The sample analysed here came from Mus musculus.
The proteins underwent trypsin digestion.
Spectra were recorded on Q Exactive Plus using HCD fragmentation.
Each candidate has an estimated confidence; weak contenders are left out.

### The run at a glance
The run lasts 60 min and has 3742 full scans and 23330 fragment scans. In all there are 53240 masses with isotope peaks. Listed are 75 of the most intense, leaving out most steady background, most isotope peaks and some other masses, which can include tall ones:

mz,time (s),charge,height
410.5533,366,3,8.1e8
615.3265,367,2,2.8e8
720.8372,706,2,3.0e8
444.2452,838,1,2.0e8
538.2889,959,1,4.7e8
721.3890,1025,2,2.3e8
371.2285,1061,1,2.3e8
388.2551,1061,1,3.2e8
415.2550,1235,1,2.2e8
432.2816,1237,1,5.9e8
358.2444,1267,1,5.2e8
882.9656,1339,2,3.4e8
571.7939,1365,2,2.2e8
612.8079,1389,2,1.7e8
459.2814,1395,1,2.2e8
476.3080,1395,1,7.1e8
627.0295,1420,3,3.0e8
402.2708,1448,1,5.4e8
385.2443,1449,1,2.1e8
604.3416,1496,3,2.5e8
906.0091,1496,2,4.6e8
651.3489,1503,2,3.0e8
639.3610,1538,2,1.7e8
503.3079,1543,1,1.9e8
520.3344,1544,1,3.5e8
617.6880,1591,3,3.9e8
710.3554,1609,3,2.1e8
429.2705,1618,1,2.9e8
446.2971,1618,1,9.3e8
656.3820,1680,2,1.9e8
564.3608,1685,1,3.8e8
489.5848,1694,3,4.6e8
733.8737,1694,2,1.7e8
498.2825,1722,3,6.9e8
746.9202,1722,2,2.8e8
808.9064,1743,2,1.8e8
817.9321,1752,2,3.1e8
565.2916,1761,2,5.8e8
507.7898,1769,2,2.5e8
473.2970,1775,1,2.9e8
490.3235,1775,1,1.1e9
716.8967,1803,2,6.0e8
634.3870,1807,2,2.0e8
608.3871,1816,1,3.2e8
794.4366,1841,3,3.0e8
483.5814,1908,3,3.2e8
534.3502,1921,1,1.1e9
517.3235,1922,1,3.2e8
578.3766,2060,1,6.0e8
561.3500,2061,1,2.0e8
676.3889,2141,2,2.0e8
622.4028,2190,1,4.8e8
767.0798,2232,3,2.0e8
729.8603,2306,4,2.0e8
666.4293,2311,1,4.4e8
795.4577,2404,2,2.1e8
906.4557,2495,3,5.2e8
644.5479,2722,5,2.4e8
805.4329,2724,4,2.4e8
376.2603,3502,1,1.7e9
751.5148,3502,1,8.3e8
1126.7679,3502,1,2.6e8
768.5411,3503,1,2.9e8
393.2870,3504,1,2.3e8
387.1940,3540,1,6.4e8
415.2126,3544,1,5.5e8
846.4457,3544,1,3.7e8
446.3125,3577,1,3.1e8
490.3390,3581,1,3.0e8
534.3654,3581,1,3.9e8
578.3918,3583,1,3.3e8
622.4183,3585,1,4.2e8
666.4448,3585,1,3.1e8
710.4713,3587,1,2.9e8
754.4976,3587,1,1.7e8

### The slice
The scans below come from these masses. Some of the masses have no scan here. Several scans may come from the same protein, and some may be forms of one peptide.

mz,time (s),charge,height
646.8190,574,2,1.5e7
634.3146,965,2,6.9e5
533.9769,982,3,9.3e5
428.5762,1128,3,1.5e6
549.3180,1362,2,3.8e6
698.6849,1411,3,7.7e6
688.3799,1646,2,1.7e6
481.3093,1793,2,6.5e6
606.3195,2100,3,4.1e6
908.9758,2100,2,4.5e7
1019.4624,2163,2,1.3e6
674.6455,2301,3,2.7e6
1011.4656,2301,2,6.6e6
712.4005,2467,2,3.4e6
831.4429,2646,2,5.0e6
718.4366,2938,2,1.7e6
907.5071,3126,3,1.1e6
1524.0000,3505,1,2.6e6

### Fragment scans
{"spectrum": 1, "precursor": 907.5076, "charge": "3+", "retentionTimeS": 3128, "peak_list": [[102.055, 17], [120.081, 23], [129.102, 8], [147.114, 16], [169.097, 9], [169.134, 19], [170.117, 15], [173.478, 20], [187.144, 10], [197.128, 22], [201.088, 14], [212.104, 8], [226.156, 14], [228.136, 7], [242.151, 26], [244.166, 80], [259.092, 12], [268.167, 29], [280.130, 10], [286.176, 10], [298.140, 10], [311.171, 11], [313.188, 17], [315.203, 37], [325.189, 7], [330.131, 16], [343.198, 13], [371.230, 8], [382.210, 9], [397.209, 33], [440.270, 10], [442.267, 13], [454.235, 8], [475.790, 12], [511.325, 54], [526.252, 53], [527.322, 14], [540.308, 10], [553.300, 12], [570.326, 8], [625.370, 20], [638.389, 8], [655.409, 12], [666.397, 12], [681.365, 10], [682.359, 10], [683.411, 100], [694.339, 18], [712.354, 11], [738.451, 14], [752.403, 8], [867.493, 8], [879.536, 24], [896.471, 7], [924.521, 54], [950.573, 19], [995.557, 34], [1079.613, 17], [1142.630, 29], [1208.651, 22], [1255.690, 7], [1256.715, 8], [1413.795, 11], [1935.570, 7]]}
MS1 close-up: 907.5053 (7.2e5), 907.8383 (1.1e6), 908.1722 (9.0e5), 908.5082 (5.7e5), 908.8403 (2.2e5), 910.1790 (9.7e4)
Suggested sequence: LQAK[+86.0368]GVPVAEEVSALFAGELNPVAPK - 85%
Interpreted peaks: immonium E 102.055; immonium F 120.081; y1-H2O 129.102; y1 147.114; int. AP 169.097; int. VP-CO 169.134; int. VP 197.128; int. AE 201.088; int. NP 212.104; y2-H2O 226.156; int. LN 228.136; b2 242.151; y2 244.166; int. EE 259.092; int. PVA 268.167; int. AK[+86.0368] 286.176; int. NPV 311.171; b3 313.188; y3 315.203; int. LNP 325.189; int. AEE 330.131; int. AK[+86.0368]G 343.198; int. K[+86.0368]GV 371.230; int. NPVA 382.210; int. PVAE 397.209; b8++ 440.270; int. AK[+86.0368]GV 442.267; int. ELNP 454.235; b9++ 475.790; y5 511.325; int. PVAEE 526.252; b4 527.322; b10++ 540.308; y6 625.370; b6 683.411; y7 738.451; y8 867.493; b8 879.536; y9 924.521; b9 950.573; y10 995.557; b10 1079.613; y11 1142.630; b11 1208.651; y12 1255.690; y14 1413.795

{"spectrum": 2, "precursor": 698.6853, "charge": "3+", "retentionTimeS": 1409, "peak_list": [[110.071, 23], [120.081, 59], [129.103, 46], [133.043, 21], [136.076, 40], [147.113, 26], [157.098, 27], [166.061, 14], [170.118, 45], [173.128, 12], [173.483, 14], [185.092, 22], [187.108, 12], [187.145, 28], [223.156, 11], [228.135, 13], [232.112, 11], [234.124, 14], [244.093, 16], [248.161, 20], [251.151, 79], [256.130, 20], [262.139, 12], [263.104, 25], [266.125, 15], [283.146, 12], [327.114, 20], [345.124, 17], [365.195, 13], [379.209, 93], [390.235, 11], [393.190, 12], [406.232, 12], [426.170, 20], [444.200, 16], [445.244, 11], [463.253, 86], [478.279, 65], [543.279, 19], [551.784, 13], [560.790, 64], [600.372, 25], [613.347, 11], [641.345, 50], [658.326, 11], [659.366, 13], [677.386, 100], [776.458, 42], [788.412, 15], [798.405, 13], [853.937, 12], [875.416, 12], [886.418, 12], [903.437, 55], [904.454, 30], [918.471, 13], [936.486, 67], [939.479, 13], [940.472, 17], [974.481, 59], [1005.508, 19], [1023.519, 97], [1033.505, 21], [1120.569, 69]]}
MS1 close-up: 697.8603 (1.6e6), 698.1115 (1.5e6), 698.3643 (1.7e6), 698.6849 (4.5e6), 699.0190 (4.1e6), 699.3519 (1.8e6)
Suggested sequence: LHQVYFDAPSC[+57.0215]VK[+86.0368]GGTTK - 90%
Interpreted peaks: immonium H 110.071; immonium F 120.081; y1-H2O 129.103; immonium C(cam) 133.043; immonium Y 136.076; y1 147.113; int. PS-CO 157.098; int. PS 185.092; a2 223.156; int. QV 228.135; y2 248.161; b2 251.151; int. APS 256.130; int. FD 263.104; int. HQ 266.125; int. PSC[+57.0215]-H2O 327.114; int. PSC[+57.0215] 345.124; int. HQV 365.195; b3 379.209; y4 406.232; int. YFD 426.170; y5-H2O 445.244; y5 463.253; b4 478.279; y10-H2O++ 551.784; y10++ 560.790; a5 613.347; b5 641.345; int. PSC[+57.0215]VK[+86.0368] 658.326; y6 677.386; y7 776.458; b6 788.412; b7-NH3 886.418; b7 903.437; y8-H2O 918.471; y8 936.486; b8 974.481; y9-H2O 1005.508; y9 1023.519; y10 1120.569

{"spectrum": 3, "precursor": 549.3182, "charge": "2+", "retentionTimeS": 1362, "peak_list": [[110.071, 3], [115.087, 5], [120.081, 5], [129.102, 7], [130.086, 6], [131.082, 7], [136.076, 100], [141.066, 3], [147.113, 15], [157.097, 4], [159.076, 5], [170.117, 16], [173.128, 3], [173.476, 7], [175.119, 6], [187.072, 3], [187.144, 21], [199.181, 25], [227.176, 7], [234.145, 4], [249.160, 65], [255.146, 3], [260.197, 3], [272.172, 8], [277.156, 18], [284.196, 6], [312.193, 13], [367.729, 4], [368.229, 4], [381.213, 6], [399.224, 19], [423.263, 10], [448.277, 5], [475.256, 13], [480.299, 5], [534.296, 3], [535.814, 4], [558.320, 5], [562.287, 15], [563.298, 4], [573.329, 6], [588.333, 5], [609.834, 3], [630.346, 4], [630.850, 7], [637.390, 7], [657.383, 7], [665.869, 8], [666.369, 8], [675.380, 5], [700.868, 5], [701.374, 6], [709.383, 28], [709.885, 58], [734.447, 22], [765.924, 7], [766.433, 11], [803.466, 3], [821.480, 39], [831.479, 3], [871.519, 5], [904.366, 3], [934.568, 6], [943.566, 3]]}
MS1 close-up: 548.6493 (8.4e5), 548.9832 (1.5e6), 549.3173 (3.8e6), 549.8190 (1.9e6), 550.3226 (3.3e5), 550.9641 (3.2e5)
Suggested sequence: YLSPK[+86.0368]YIK - 90%
Interpreted peaks: y1-H2O 129.102; y1-NH3 130.086; immonium Y 136.076; y1 147.113; a2 249.160; y2 260.197; b2 277.156; int. PK[+86.0368]-CO 284.196; int. PK[+86.0368] 312.193; y5++ 367.729; int. SPK[+86.0368]-H2O 381.213; int. SPK[+86.0368] 399.224; y3 423.263; int. PK[+86.0368]Y 475.256; int. SPK[+86.0368]Y 562.287; y4 637.390; b5 675.380; y5 734.447; y6-H2O 803.466; y6 821.480; y7 934.568

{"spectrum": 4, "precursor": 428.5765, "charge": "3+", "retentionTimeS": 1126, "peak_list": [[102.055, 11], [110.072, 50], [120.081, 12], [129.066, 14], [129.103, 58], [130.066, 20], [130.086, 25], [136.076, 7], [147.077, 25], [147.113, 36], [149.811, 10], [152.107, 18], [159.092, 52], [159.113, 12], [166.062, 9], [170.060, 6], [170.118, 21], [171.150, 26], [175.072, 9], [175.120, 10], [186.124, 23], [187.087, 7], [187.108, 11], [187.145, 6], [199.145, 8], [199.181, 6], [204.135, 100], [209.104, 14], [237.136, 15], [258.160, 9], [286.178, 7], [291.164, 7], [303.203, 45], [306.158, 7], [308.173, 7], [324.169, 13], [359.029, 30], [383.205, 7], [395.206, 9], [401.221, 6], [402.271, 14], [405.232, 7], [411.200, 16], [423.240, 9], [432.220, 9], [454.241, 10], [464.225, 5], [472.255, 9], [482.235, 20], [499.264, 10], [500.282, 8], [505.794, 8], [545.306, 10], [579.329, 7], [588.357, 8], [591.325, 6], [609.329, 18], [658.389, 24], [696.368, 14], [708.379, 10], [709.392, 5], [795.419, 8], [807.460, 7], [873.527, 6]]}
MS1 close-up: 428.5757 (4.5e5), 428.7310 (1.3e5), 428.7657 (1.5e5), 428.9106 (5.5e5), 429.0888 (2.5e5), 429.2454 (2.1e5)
Suggested sequence: SSVHAK[+86.0368]WVVGK - 90%
Interpreted peaks: immonium H 110.072; y1-H2O 129.103; y1-NH3 130.086; a2 147.077; y1 147.113; y3++ 152.107; immonium W 159.092; int. VV-CO 171.150; b2 175.072; y2-H2O 186.124; y2-NH3 187.108; int. VV 199.145; y2 204.135; int. HA 209.104; int. VH 237.136; y3-NH3 286.178; y3 303.203; int. SVH-H2O 306.158; int. VHA 308.173; int. SVH 324.169; a4 383.205; int. SVHA 395.206; int. K[+86.0368]W 401.221; y4 402.271; b4 411.200; int. HAK[+86.0368] 423.240; a5 454.241; b5-H2O 464.225; int. AK[+86.0368]W 472.255; b5 482.235; y8++ 505.794; y5 588.357; b6 696.368; y7 873.527

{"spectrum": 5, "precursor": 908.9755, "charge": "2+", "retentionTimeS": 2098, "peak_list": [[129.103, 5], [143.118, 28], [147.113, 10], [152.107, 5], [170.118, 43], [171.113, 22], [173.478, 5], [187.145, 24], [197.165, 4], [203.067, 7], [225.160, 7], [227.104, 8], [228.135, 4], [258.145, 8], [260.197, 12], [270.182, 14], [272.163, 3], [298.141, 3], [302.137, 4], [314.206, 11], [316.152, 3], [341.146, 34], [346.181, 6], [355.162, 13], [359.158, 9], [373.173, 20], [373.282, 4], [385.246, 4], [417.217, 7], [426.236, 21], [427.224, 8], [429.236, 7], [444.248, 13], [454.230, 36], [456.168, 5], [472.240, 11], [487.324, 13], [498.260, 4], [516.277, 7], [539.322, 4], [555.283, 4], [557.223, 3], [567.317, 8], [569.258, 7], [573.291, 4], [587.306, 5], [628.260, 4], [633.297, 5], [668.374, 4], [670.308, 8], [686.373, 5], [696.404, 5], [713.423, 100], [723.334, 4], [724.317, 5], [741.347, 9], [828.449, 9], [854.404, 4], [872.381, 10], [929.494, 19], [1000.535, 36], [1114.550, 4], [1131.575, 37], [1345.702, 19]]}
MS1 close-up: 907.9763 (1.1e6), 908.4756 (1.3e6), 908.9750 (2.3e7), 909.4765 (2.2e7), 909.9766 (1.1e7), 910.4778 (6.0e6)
Suggested sequence: GLSDVK[+86.0368]MATDPENIIK - 90%
Interpreted peaks: y1-H2O 129.103; a2 143.118; y1 147.113; b2 171.113; int. SD 203.067; int. PE 227.104; int. NI 228.135; b3 258.145; y2 260.197; int. LSD-H2O 298.141; int. SDV 302.137; int. VK[+86.0368] 314.206; int. LSD 316.152; int. PEN 341.146; int. K[+86.0368]M 346.181; b4-H2O 355.162; b4 373.173; y3 373.282; int. K[+86.0368]MA 417.217; int. DVK[+86.0368] 429.236; a5 444.248; b5-H2O 454.230; b5 472.240; y4 487.324; int. PENII 567.317; b6 686.373; y6 713.423; y7 828.449; y8 929.494; y9 1000.535; y10-NH3 1114.550; y10 1131.575; y11 1345.702

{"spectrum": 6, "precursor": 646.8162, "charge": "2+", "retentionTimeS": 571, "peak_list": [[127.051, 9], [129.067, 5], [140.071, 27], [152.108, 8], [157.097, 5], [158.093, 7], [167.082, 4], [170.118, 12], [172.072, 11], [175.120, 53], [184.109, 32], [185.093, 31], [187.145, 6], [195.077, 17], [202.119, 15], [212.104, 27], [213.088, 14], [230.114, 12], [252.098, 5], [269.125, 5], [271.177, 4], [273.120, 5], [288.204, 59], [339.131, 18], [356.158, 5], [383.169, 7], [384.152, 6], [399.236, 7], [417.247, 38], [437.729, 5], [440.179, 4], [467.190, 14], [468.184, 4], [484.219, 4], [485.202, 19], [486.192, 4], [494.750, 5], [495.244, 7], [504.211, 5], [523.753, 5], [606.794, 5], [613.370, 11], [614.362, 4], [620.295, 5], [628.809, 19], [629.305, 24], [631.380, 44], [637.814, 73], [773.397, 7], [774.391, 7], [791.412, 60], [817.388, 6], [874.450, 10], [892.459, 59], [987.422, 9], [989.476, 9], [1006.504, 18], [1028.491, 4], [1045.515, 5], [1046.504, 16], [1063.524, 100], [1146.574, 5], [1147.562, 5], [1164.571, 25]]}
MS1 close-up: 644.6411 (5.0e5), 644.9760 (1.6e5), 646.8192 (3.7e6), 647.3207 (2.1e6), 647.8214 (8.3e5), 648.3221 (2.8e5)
Suggested sequence: QTGNTC[+57.0215]K[+86.0368]ELR - 90%
Interpreted peaks: y1-NH3 158.093; int. GN 172.072; y1 175.120; a2 202.119; b2-H2O 212.104; b2-NH3 213.088; b2 230.114; b3-H2O 269.125; y2-NH3 271.177; int. TGN 273.120; y2 288.204; b4-H2O 383.169; b4-NH3 384.152; y3-H2O 399.236; y3 417.247; y6-H2O++ 437.729; b5-H2O 484.219; b5-NH3 485.202; y7-H2O++ 494.750; y7-NH3++ 495.244; int. C[+57.0215]K[+86.0368]E 504.211; y8-NH3++ 523.753; y4-H2O 613.370; y4 631.380; prec-H2O++ 637.814; y5-H2O 773.397; y5-NH3 774.391; y5 791.412; y6-H2O 874.450; y6 892.459; b8-H2O 987.422; y7-NH3 989.476; y7 1006.504; y8-H2O 1045.515; y8-NH3 1046.504; y8 1063.524; y9 1164.571

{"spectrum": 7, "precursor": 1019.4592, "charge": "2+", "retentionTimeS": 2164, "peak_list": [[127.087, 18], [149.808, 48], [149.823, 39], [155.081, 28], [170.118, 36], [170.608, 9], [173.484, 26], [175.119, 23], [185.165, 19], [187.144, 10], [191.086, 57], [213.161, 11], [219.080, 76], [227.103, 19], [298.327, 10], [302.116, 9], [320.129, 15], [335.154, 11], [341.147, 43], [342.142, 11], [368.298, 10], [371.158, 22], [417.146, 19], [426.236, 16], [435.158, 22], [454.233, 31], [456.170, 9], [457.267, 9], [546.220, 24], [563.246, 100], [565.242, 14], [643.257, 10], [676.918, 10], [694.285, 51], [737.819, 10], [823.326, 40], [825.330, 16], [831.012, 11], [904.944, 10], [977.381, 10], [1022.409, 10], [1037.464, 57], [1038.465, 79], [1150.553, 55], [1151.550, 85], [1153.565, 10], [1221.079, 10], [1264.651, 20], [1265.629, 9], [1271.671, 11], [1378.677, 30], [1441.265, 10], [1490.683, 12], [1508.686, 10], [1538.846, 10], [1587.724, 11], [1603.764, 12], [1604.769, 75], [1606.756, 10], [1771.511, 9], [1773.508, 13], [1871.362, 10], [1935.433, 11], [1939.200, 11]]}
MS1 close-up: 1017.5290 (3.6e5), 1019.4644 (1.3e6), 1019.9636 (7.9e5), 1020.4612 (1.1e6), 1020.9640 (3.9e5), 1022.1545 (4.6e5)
Suggested sequence: M[+15.9949]ATDPENIIK[+86.0368]EMPMC[+57.0215]R - 90%
Interpreted peaks: b2-CH4SO 155.081; y1 175.119; a2 191.086; b2 219.080; b3-H2O 302.116; b3 320.129; y2 335.154; int. PEN 341.147; b4-CH4SO 371.158; b4-H2O 417.146; b4 435.158; int. PENI 454.233; int. IK[+86.0368]E 457.267; y4-NH3 546.220; y4 563.246; y5 694.285; y6 823.326; y7 1037.464; y8 1150.553; y12 1603.764

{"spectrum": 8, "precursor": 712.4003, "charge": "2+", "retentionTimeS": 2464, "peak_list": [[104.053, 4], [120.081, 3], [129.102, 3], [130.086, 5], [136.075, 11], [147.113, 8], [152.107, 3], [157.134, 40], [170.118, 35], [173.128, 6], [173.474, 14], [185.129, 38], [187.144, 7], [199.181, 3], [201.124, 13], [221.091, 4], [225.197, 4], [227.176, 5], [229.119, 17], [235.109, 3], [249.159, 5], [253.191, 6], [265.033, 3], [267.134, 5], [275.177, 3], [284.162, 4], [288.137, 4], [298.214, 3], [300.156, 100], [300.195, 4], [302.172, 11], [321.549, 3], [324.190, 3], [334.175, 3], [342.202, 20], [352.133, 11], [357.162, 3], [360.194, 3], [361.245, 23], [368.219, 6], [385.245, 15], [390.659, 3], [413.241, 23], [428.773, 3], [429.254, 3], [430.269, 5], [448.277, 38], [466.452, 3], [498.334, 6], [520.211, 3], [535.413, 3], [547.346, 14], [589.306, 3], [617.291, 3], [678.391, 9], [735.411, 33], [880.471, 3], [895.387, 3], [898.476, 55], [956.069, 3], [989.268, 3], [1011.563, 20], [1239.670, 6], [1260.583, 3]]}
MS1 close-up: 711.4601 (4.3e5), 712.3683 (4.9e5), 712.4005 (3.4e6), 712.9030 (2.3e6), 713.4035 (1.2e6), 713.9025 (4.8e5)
Suggested sequence: ALDLLYGMVSK[+86.0368]K - 90%
Interpreted peaks: immonium M 104.053; y1-H2O 129.102; y1-NH3 130.086; immonium Y 136.075; y1 147.113; a2 157.134; b2 185.129; int. LL-CO 199.181; int. LD-CO 201.124; int. YG 221.091; int. LL 227.176; int. LD 229.119; int. SK[+86.0368]-H2O 284.162; int. GMV 288.137; b3 300.156; int. SK[+86.0368] 302.172; int. LYG 334.175; int. LDL 342.202; int. YGM 352.133; y2 361.245; a4 385.245; b4 413.241; y3-H2O 430.269; y3 448.277; y4 547.346; y5 678.391; y6 735.411; y7-H2O 880.471; y7 898.476; y8 1011.563; y10 1239.670

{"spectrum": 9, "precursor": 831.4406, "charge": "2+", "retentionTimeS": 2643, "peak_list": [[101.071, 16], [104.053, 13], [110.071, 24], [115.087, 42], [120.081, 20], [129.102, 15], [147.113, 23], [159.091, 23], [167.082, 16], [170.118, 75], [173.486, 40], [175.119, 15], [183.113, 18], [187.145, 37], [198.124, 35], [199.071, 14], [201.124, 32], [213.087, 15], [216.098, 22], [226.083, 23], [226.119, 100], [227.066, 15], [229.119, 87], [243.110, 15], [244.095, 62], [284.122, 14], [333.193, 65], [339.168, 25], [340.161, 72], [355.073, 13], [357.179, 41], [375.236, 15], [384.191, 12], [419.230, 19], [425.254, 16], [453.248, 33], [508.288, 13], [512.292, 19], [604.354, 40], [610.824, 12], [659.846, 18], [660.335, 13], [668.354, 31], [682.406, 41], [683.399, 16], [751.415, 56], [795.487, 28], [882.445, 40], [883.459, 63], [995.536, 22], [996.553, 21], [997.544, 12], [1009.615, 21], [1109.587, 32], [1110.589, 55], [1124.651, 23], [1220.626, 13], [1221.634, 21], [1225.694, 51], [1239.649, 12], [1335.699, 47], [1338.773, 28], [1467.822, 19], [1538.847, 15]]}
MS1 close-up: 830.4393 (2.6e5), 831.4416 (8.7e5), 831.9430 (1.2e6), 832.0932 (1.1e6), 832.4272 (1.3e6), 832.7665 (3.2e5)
Suggested sequence: LDVPQNLMFGK[+86.0368]WK - 90%
Interpreted peaks: immonium Q 101.071; immonium M 104.053; immonium F 120.081; y1-H2O 129.102; y1 147.113; immonium W 159.091; a2 201.124; b2 229.119; y2 333.193; int. PQN 340.161; int. FGK[+86.0368] 419.230; int. PQNL 453.248; y4 604.354; y5 751.415; y6 882.445; y7 995.536; y8 1109.587; y9-NH3 1220.626

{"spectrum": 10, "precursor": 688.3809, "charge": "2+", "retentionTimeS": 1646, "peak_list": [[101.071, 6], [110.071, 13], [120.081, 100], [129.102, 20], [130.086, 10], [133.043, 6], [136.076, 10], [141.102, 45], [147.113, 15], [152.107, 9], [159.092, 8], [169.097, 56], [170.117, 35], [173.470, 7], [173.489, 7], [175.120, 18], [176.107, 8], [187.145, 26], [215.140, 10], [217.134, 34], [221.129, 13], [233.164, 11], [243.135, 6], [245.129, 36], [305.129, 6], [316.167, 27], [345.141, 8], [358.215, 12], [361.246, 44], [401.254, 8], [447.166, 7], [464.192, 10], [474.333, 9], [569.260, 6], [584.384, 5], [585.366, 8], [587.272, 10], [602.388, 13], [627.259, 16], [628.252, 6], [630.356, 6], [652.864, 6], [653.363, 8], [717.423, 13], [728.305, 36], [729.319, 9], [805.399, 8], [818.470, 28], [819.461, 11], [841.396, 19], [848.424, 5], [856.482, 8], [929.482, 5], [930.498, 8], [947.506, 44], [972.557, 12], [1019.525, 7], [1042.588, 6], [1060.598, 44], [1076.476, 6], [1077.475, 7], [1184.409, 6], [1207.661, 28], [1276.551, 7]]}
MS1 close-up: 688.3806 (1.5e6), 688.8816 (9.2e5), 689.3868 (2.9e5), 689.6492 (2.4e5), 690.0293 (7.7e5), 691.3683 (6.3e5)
Suggested sequence: APFLETDQLK[+86.0368]K - 90%
Interpreted peaks: immonium Q 101.071; immonium F 120.081; y1-H2O 129.102; y1-NH3 130.086; a2 141.102; y1 147.113; b2 169.097; int. LE-CO 215.140; int. PF-CO 217.134; int. LE 243.135; int. PF 245.129; b3 316.167; int. TDQ 345.141; int. PFL 358.215; y2 361.246; y3 474.333; y4-NH3 585.366; y4 602.388; y10++ 652.864; y10++ isotope 653.363; y5 717.423; y6 818.470; y7-H2O 929.482; y7 947.506; y8-H2O 1042.588; y8 1060.598; y9 1207.661

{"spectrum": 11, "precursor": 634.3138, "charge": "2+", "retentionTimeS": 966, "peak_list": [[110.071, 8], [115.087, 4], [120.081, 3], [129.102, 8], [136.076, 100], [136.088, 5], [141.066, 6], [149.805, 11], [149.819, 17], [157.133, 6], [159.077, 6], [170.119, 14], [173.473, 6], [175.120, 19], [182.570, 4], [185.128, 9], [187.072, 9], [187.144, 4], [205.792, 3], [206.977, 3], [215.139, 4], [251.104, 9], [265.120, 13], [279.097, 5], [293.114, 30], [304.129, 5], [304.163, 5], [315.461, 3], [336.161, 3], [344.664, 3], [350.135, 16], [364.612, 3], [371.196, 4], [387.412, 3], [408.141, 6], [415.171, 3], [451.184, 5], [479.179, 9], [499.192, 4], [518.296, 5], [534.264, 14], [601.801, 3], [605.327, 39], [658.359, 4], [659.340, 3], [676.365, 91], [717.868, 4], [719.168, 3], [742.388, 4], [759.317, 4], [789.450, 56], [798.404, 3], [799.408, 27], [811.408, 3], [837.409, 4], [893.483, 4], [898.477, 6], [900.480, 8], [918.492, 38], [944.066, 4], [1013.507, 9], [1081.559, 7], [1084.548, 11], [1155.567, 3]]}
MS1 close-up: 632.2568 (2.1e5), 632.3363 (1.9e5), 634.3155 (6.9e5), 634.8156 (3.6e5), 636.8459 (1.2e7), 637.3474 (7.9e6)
Suggested sequence: ADYEIASK[+86.0368]ER - 90%
Interpreted peaks: immonium Y 136.076; int. IA-CO 157.133; a2 159.077; y1 175.120; int. IA 185.128; b2 187.072; int. DY-CO 251.104; int. YE-CO 265.120; int. DY 279.097; int. YE 293.114; y2 304.163; b3 350.135; int. DYE 408.141; a4 451.184; b4 479.179; y3 518.296; y4 605.327; y5-H2O 658.359; y5-NH3 659.340; y5 676.365; y6 789.450; y7-H2O 900.480; y7 918.492; y8 1081.559

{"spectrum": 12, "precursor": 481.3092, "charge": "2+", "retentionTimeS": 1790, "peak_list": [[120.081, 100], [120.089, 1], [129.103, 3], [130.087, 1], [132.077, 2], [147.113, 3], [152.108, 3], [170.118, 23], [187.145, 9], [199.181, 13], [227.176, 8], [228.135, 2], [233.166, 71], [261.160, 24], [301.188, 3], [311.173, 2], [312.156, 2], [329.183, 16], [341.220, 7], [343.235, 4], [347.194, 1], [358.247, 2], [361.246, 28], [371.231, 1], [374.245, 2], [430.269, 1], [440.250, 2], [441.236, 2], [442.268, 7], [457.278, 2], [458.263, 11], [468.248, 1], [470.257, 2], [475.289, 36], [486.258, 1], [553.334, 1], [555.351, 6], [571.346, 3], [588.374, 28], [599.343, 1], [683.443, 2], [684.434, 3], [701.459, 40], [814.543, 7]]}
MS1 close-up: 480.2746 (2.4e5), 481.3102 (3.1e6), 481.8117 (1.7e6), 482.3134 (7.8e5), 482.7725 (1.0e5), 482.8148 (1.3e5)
Suggested sequence: FLLINK[+86.0368]K - 90%
Interpreted peaks: immonium F 120.081; y1-H2O 129.103; y1-NH3 130.087; y1 147.113; int. LL-CO 199.181; int. LL 227.176; int. IN 228.135; a2 233.166; b2 261.160; int. NK[+86.0368]-CO 301.188; int. NK[+86.0368] 329.183; int. LIN 341.220; y2-H2O 343.235; y2 361.246; b3 374.245; int. INK[+86.0368] 442.268; y3-H2O 457.278; y3-NH3 458.263; y3 475.289; int. LINK[+86.0368] 555.351; y4-NH3 571.346; y4 588.374; y5-NH3 684.434; y5 701.459; y6 814.543

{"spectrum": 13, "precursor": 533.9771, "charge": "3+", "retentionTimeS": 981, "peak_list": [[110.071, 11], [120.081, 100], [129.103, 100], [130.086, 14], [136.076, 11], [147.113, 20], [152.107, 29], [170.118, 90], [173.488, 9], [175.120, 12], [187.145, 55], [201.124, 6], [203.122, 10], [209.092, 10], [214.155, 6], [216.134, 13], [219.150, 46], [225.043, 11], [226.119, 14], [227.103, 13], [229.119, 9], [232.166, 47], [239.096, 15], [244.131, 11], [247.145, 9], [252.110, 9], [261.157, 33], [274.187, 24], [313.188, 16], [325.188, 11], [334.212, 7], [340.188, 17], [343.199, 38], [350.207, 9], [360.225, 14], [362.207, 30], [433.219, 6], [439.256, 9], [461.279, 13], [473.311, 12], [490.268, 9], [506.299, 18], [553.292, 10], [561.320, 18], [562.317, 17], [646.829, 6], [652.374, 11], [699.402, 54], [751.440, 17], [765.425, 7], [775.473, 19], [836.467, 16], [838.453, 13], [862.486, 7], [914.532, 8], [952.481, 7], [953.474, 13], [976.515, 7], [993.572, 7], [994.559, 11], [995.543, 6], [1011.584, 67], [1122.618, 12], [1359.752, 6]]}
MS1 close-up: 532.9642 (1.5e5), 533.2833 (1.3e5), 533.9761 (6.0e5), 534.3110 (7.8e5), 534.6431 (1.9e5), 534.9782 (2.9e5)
Suggested sequence: VFK[+86.0368]QPSKPEIVNK - 90%
Interpreted peaks: immonium F 120.081; y1-H2O 129.103; y1-NH3 130.086; y1 147.113; int. PE-H2O 209.092; int. SK 216.134; a2 219.150; int. QP 226.119; int. PE 227.103; y2-NH3 244.131; b2 247.145; y2 261.157; int. PSK 313.188; int. FK[+86.0368]-CO 334.212; int. PEI 340.188; y3-NH3 343.199; y6++ 350.207; y3 360.225; int. FK[+86.0368] 362.207; int. PEIV 439.256; b3 461.279; y4 473.311; int. FK[+86.0368]Q 490.268; y9++ 506.299; y10-H2O++ 561.320; int. PSKPEI 652.374; y6 699.402; y8 914.532; y9-H2O 993.572; y9-NH3 994.559; y9 1011.584; y10-NH3 1122.618

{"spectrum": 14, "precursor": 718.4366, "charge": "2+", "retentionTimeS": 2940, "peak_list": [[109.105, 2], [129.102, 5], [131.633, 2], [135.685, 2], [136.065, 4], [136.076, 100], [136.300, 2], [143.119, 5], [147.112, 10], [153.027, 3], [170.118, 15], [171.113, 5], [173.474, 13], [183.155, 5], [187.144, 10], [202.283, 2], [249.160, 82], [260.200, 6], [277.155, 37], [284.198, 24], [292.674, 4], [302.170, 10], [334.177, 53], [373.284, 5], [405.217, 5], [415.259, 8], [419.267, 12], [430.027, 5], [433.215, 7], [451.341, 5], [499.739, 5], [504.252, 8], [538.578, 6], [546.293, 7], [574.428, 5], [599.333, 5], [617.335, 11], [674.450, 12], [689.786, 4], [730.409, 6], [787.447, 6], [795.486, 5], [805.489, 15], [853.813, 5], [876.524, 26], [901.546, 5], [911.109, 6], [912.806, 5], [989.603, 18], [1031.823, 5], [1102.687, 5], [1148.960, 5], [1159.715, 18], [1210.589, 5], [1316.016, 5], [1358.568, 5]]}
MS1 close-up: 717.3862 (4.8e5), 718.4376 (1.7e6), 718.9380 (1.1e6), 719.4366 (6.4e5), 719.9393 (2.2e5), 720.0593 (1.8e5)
Suggested sequence: YLGLLAMSK[+86.0368]ILK - 90%
Interpreted peaks: y1-H2O 129.102; immonium Y 136.076; int. LG-CO 143.119; y1 147.112; int. LG 171.113; a2 249.160; y2 260.200; b2 277.155; int. LGL 284.198; int. SK[+86.0368] 302.170; b3 334.177; y3 373.284; int. SK[+86.0368]I 415.259; int. MSK[+86.0368] 433.215; int. AMSK[+86.0368] 504.252; int. MSK[+86.0368]I 546.293; y5 674.450; y6 805.489; y7 876.524; y8 989.603; y9 1102.687; y10 1159.715

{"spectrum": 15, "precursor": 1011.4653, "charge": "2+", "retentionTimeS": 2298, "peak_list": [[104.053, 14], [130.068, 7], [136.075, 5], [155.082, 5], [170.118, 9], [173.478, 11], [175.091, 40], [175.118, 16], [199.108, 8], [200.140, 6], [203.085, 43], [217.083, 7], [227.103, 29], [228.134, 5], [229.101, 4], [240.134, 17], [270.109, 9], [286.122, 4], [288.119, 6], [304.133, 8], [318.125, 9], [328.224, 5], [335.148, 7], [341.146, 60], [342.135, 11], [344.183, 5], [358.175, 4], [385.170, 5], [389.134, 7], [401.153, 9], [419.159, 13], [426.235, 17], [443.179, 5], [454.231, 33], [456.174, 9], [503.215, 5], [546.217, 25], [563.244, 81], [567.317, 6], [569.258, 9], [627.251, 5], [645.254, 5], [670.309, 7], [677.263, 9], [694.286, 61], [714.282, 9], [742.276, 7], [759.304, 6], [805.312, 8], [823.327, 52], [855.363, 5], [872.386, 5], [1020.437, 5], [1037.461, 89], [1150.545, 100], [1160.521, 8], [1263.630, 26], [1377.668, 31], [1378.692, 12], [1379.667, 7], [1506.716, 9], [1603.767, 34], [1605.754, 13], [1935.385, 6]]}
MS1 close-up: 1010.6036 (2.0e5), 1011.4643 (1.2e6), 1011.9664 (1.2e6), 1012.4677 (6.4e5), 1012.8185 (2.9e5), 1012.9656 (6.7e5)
Relative to scan 7, this peptide measures about 15.99 Da lighter. Shared peaks include that scan's y1, y2, y4, y5, y6, y7, y8 and y12. Shifted by that mass: scan 7's b2 to 203.085, b3 to 304.133.
Suggested sequence: MATDPENIIK[+86.0368]EMPMC[+57.0215]R - 90%
Interpreted peaks: immonium M 104.053; a2 175.091; y1 175.118; int. PE-CO 199.108; int. NI-CO 200.140; b2 203.085; int. TD 217.083; int. PE 227.103; int. NI 228.134; int. MP 229.101; int. ATD-H2O 270.109; b3-H2O 286.122; int. ATD 288.119; b3 304.133; y2-NH3 318.125; int. IK[+86.0368] 328.224; y2 335.148; int. PEN 341.146; int. K[+86.0368]E 344.183; int. ATDP 385.170; int. PMC[+57.0215] 389.134; b4-H2O 401.153; b4 419.159; int. TDPE 443.179; int. PENI 454.231; int. DPEN 456.174; y4-NH3 546.217; y4 563.244; int. PENII 567.317; b6-H2O 627.251; b6 645.254; y5-NH3 677.263; y5 694.286; b7-NH3 742.276; b7 759.304; y6-H2O 805.312; y6 823.327; b8-NH3 855.363; b8 872.386; y7-NH3 1020.437; y7 1037.461; y8 1150.545; y9 1263.630; y10 1377.668; y11 1506.716; y12 1603.767

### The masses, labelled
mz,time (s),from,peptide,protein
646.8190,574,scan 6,QTGNTC[+57.0215]K[+86.0368]ELR,Syp
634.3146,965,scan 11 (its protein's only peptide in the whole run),ADYEIASK[+86.0368]ER,Luc7l (rests on one peptide)
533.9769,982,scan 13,VFK[+86.0368]QPSKPEIVNK,Alcam
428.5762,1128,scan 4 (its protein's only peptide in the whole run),SSVHAK[+86.0368]WVVGK,Mrps17 (rests on one peptide)
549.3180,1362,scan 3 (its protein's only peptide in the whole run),YLSPK[+86.0368]YIK,Eif4a1 (rests on one peptide)
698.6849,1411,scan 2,LHQVYFDAPSC[+57.0215]VK[+86.0368]GGTTK,Syp
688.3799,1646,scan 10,APFLETDQLK[+86.0368]K,Alcam
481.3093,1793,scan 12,FLLINK[+86.0368]K,Slc2a3
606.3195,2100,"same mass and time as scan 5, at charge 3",GLSDVK[+86.0368]MATDPENIIK,Syp
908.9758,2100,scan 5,GLSDVK[+86.0368]MATDPENIIK,Syp
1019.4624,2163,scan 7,M[+15.9949]ATDPENIIK[+86.0368]EMPMC[+57.0215]R,Syp
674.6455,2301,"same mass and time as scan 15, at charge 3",MATDPENIIK[+86.0368]EMPMC[+57.0215]R,Syp
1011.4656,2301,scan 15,MATDPENIIK[+86.0368]EMPMC[+57.0215]R,Syp
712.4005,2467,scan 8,ALDLLYGMVSK[+86.0368]K,Ap3d1
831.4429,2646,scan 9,LDVPQNLMFGK[+86.0368]WK,Alcam
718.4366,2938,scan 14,YLGLLAMSK[+86.0368]ILK,Ap3d1
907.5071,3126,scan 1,LQAK[+86.0368]GVPVAEEVSALFAGELNPVAPK,Ap3d1
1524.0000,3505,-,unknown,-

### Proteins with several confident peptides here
- Scans 1, 8 and 14: 3 peptides of AP-3 complex subunit delta-1 (Ap3d1, O54774). These scans cover residues 321-332, 360-371 and 585-610 of its 1199 residues.
- Scans 2, 5, 6, 7 and 15: 4 peptides of Synaptophysin (Syp, Q62277). These scans cover residues 77-94 and 164-195 of its 314 residues.
- Scans 9, 10 and 13: 3 peptides of CD166 antigen (Alcam, Q61490). These scans cover residues 45-57 and 130-153 of its 583 residues.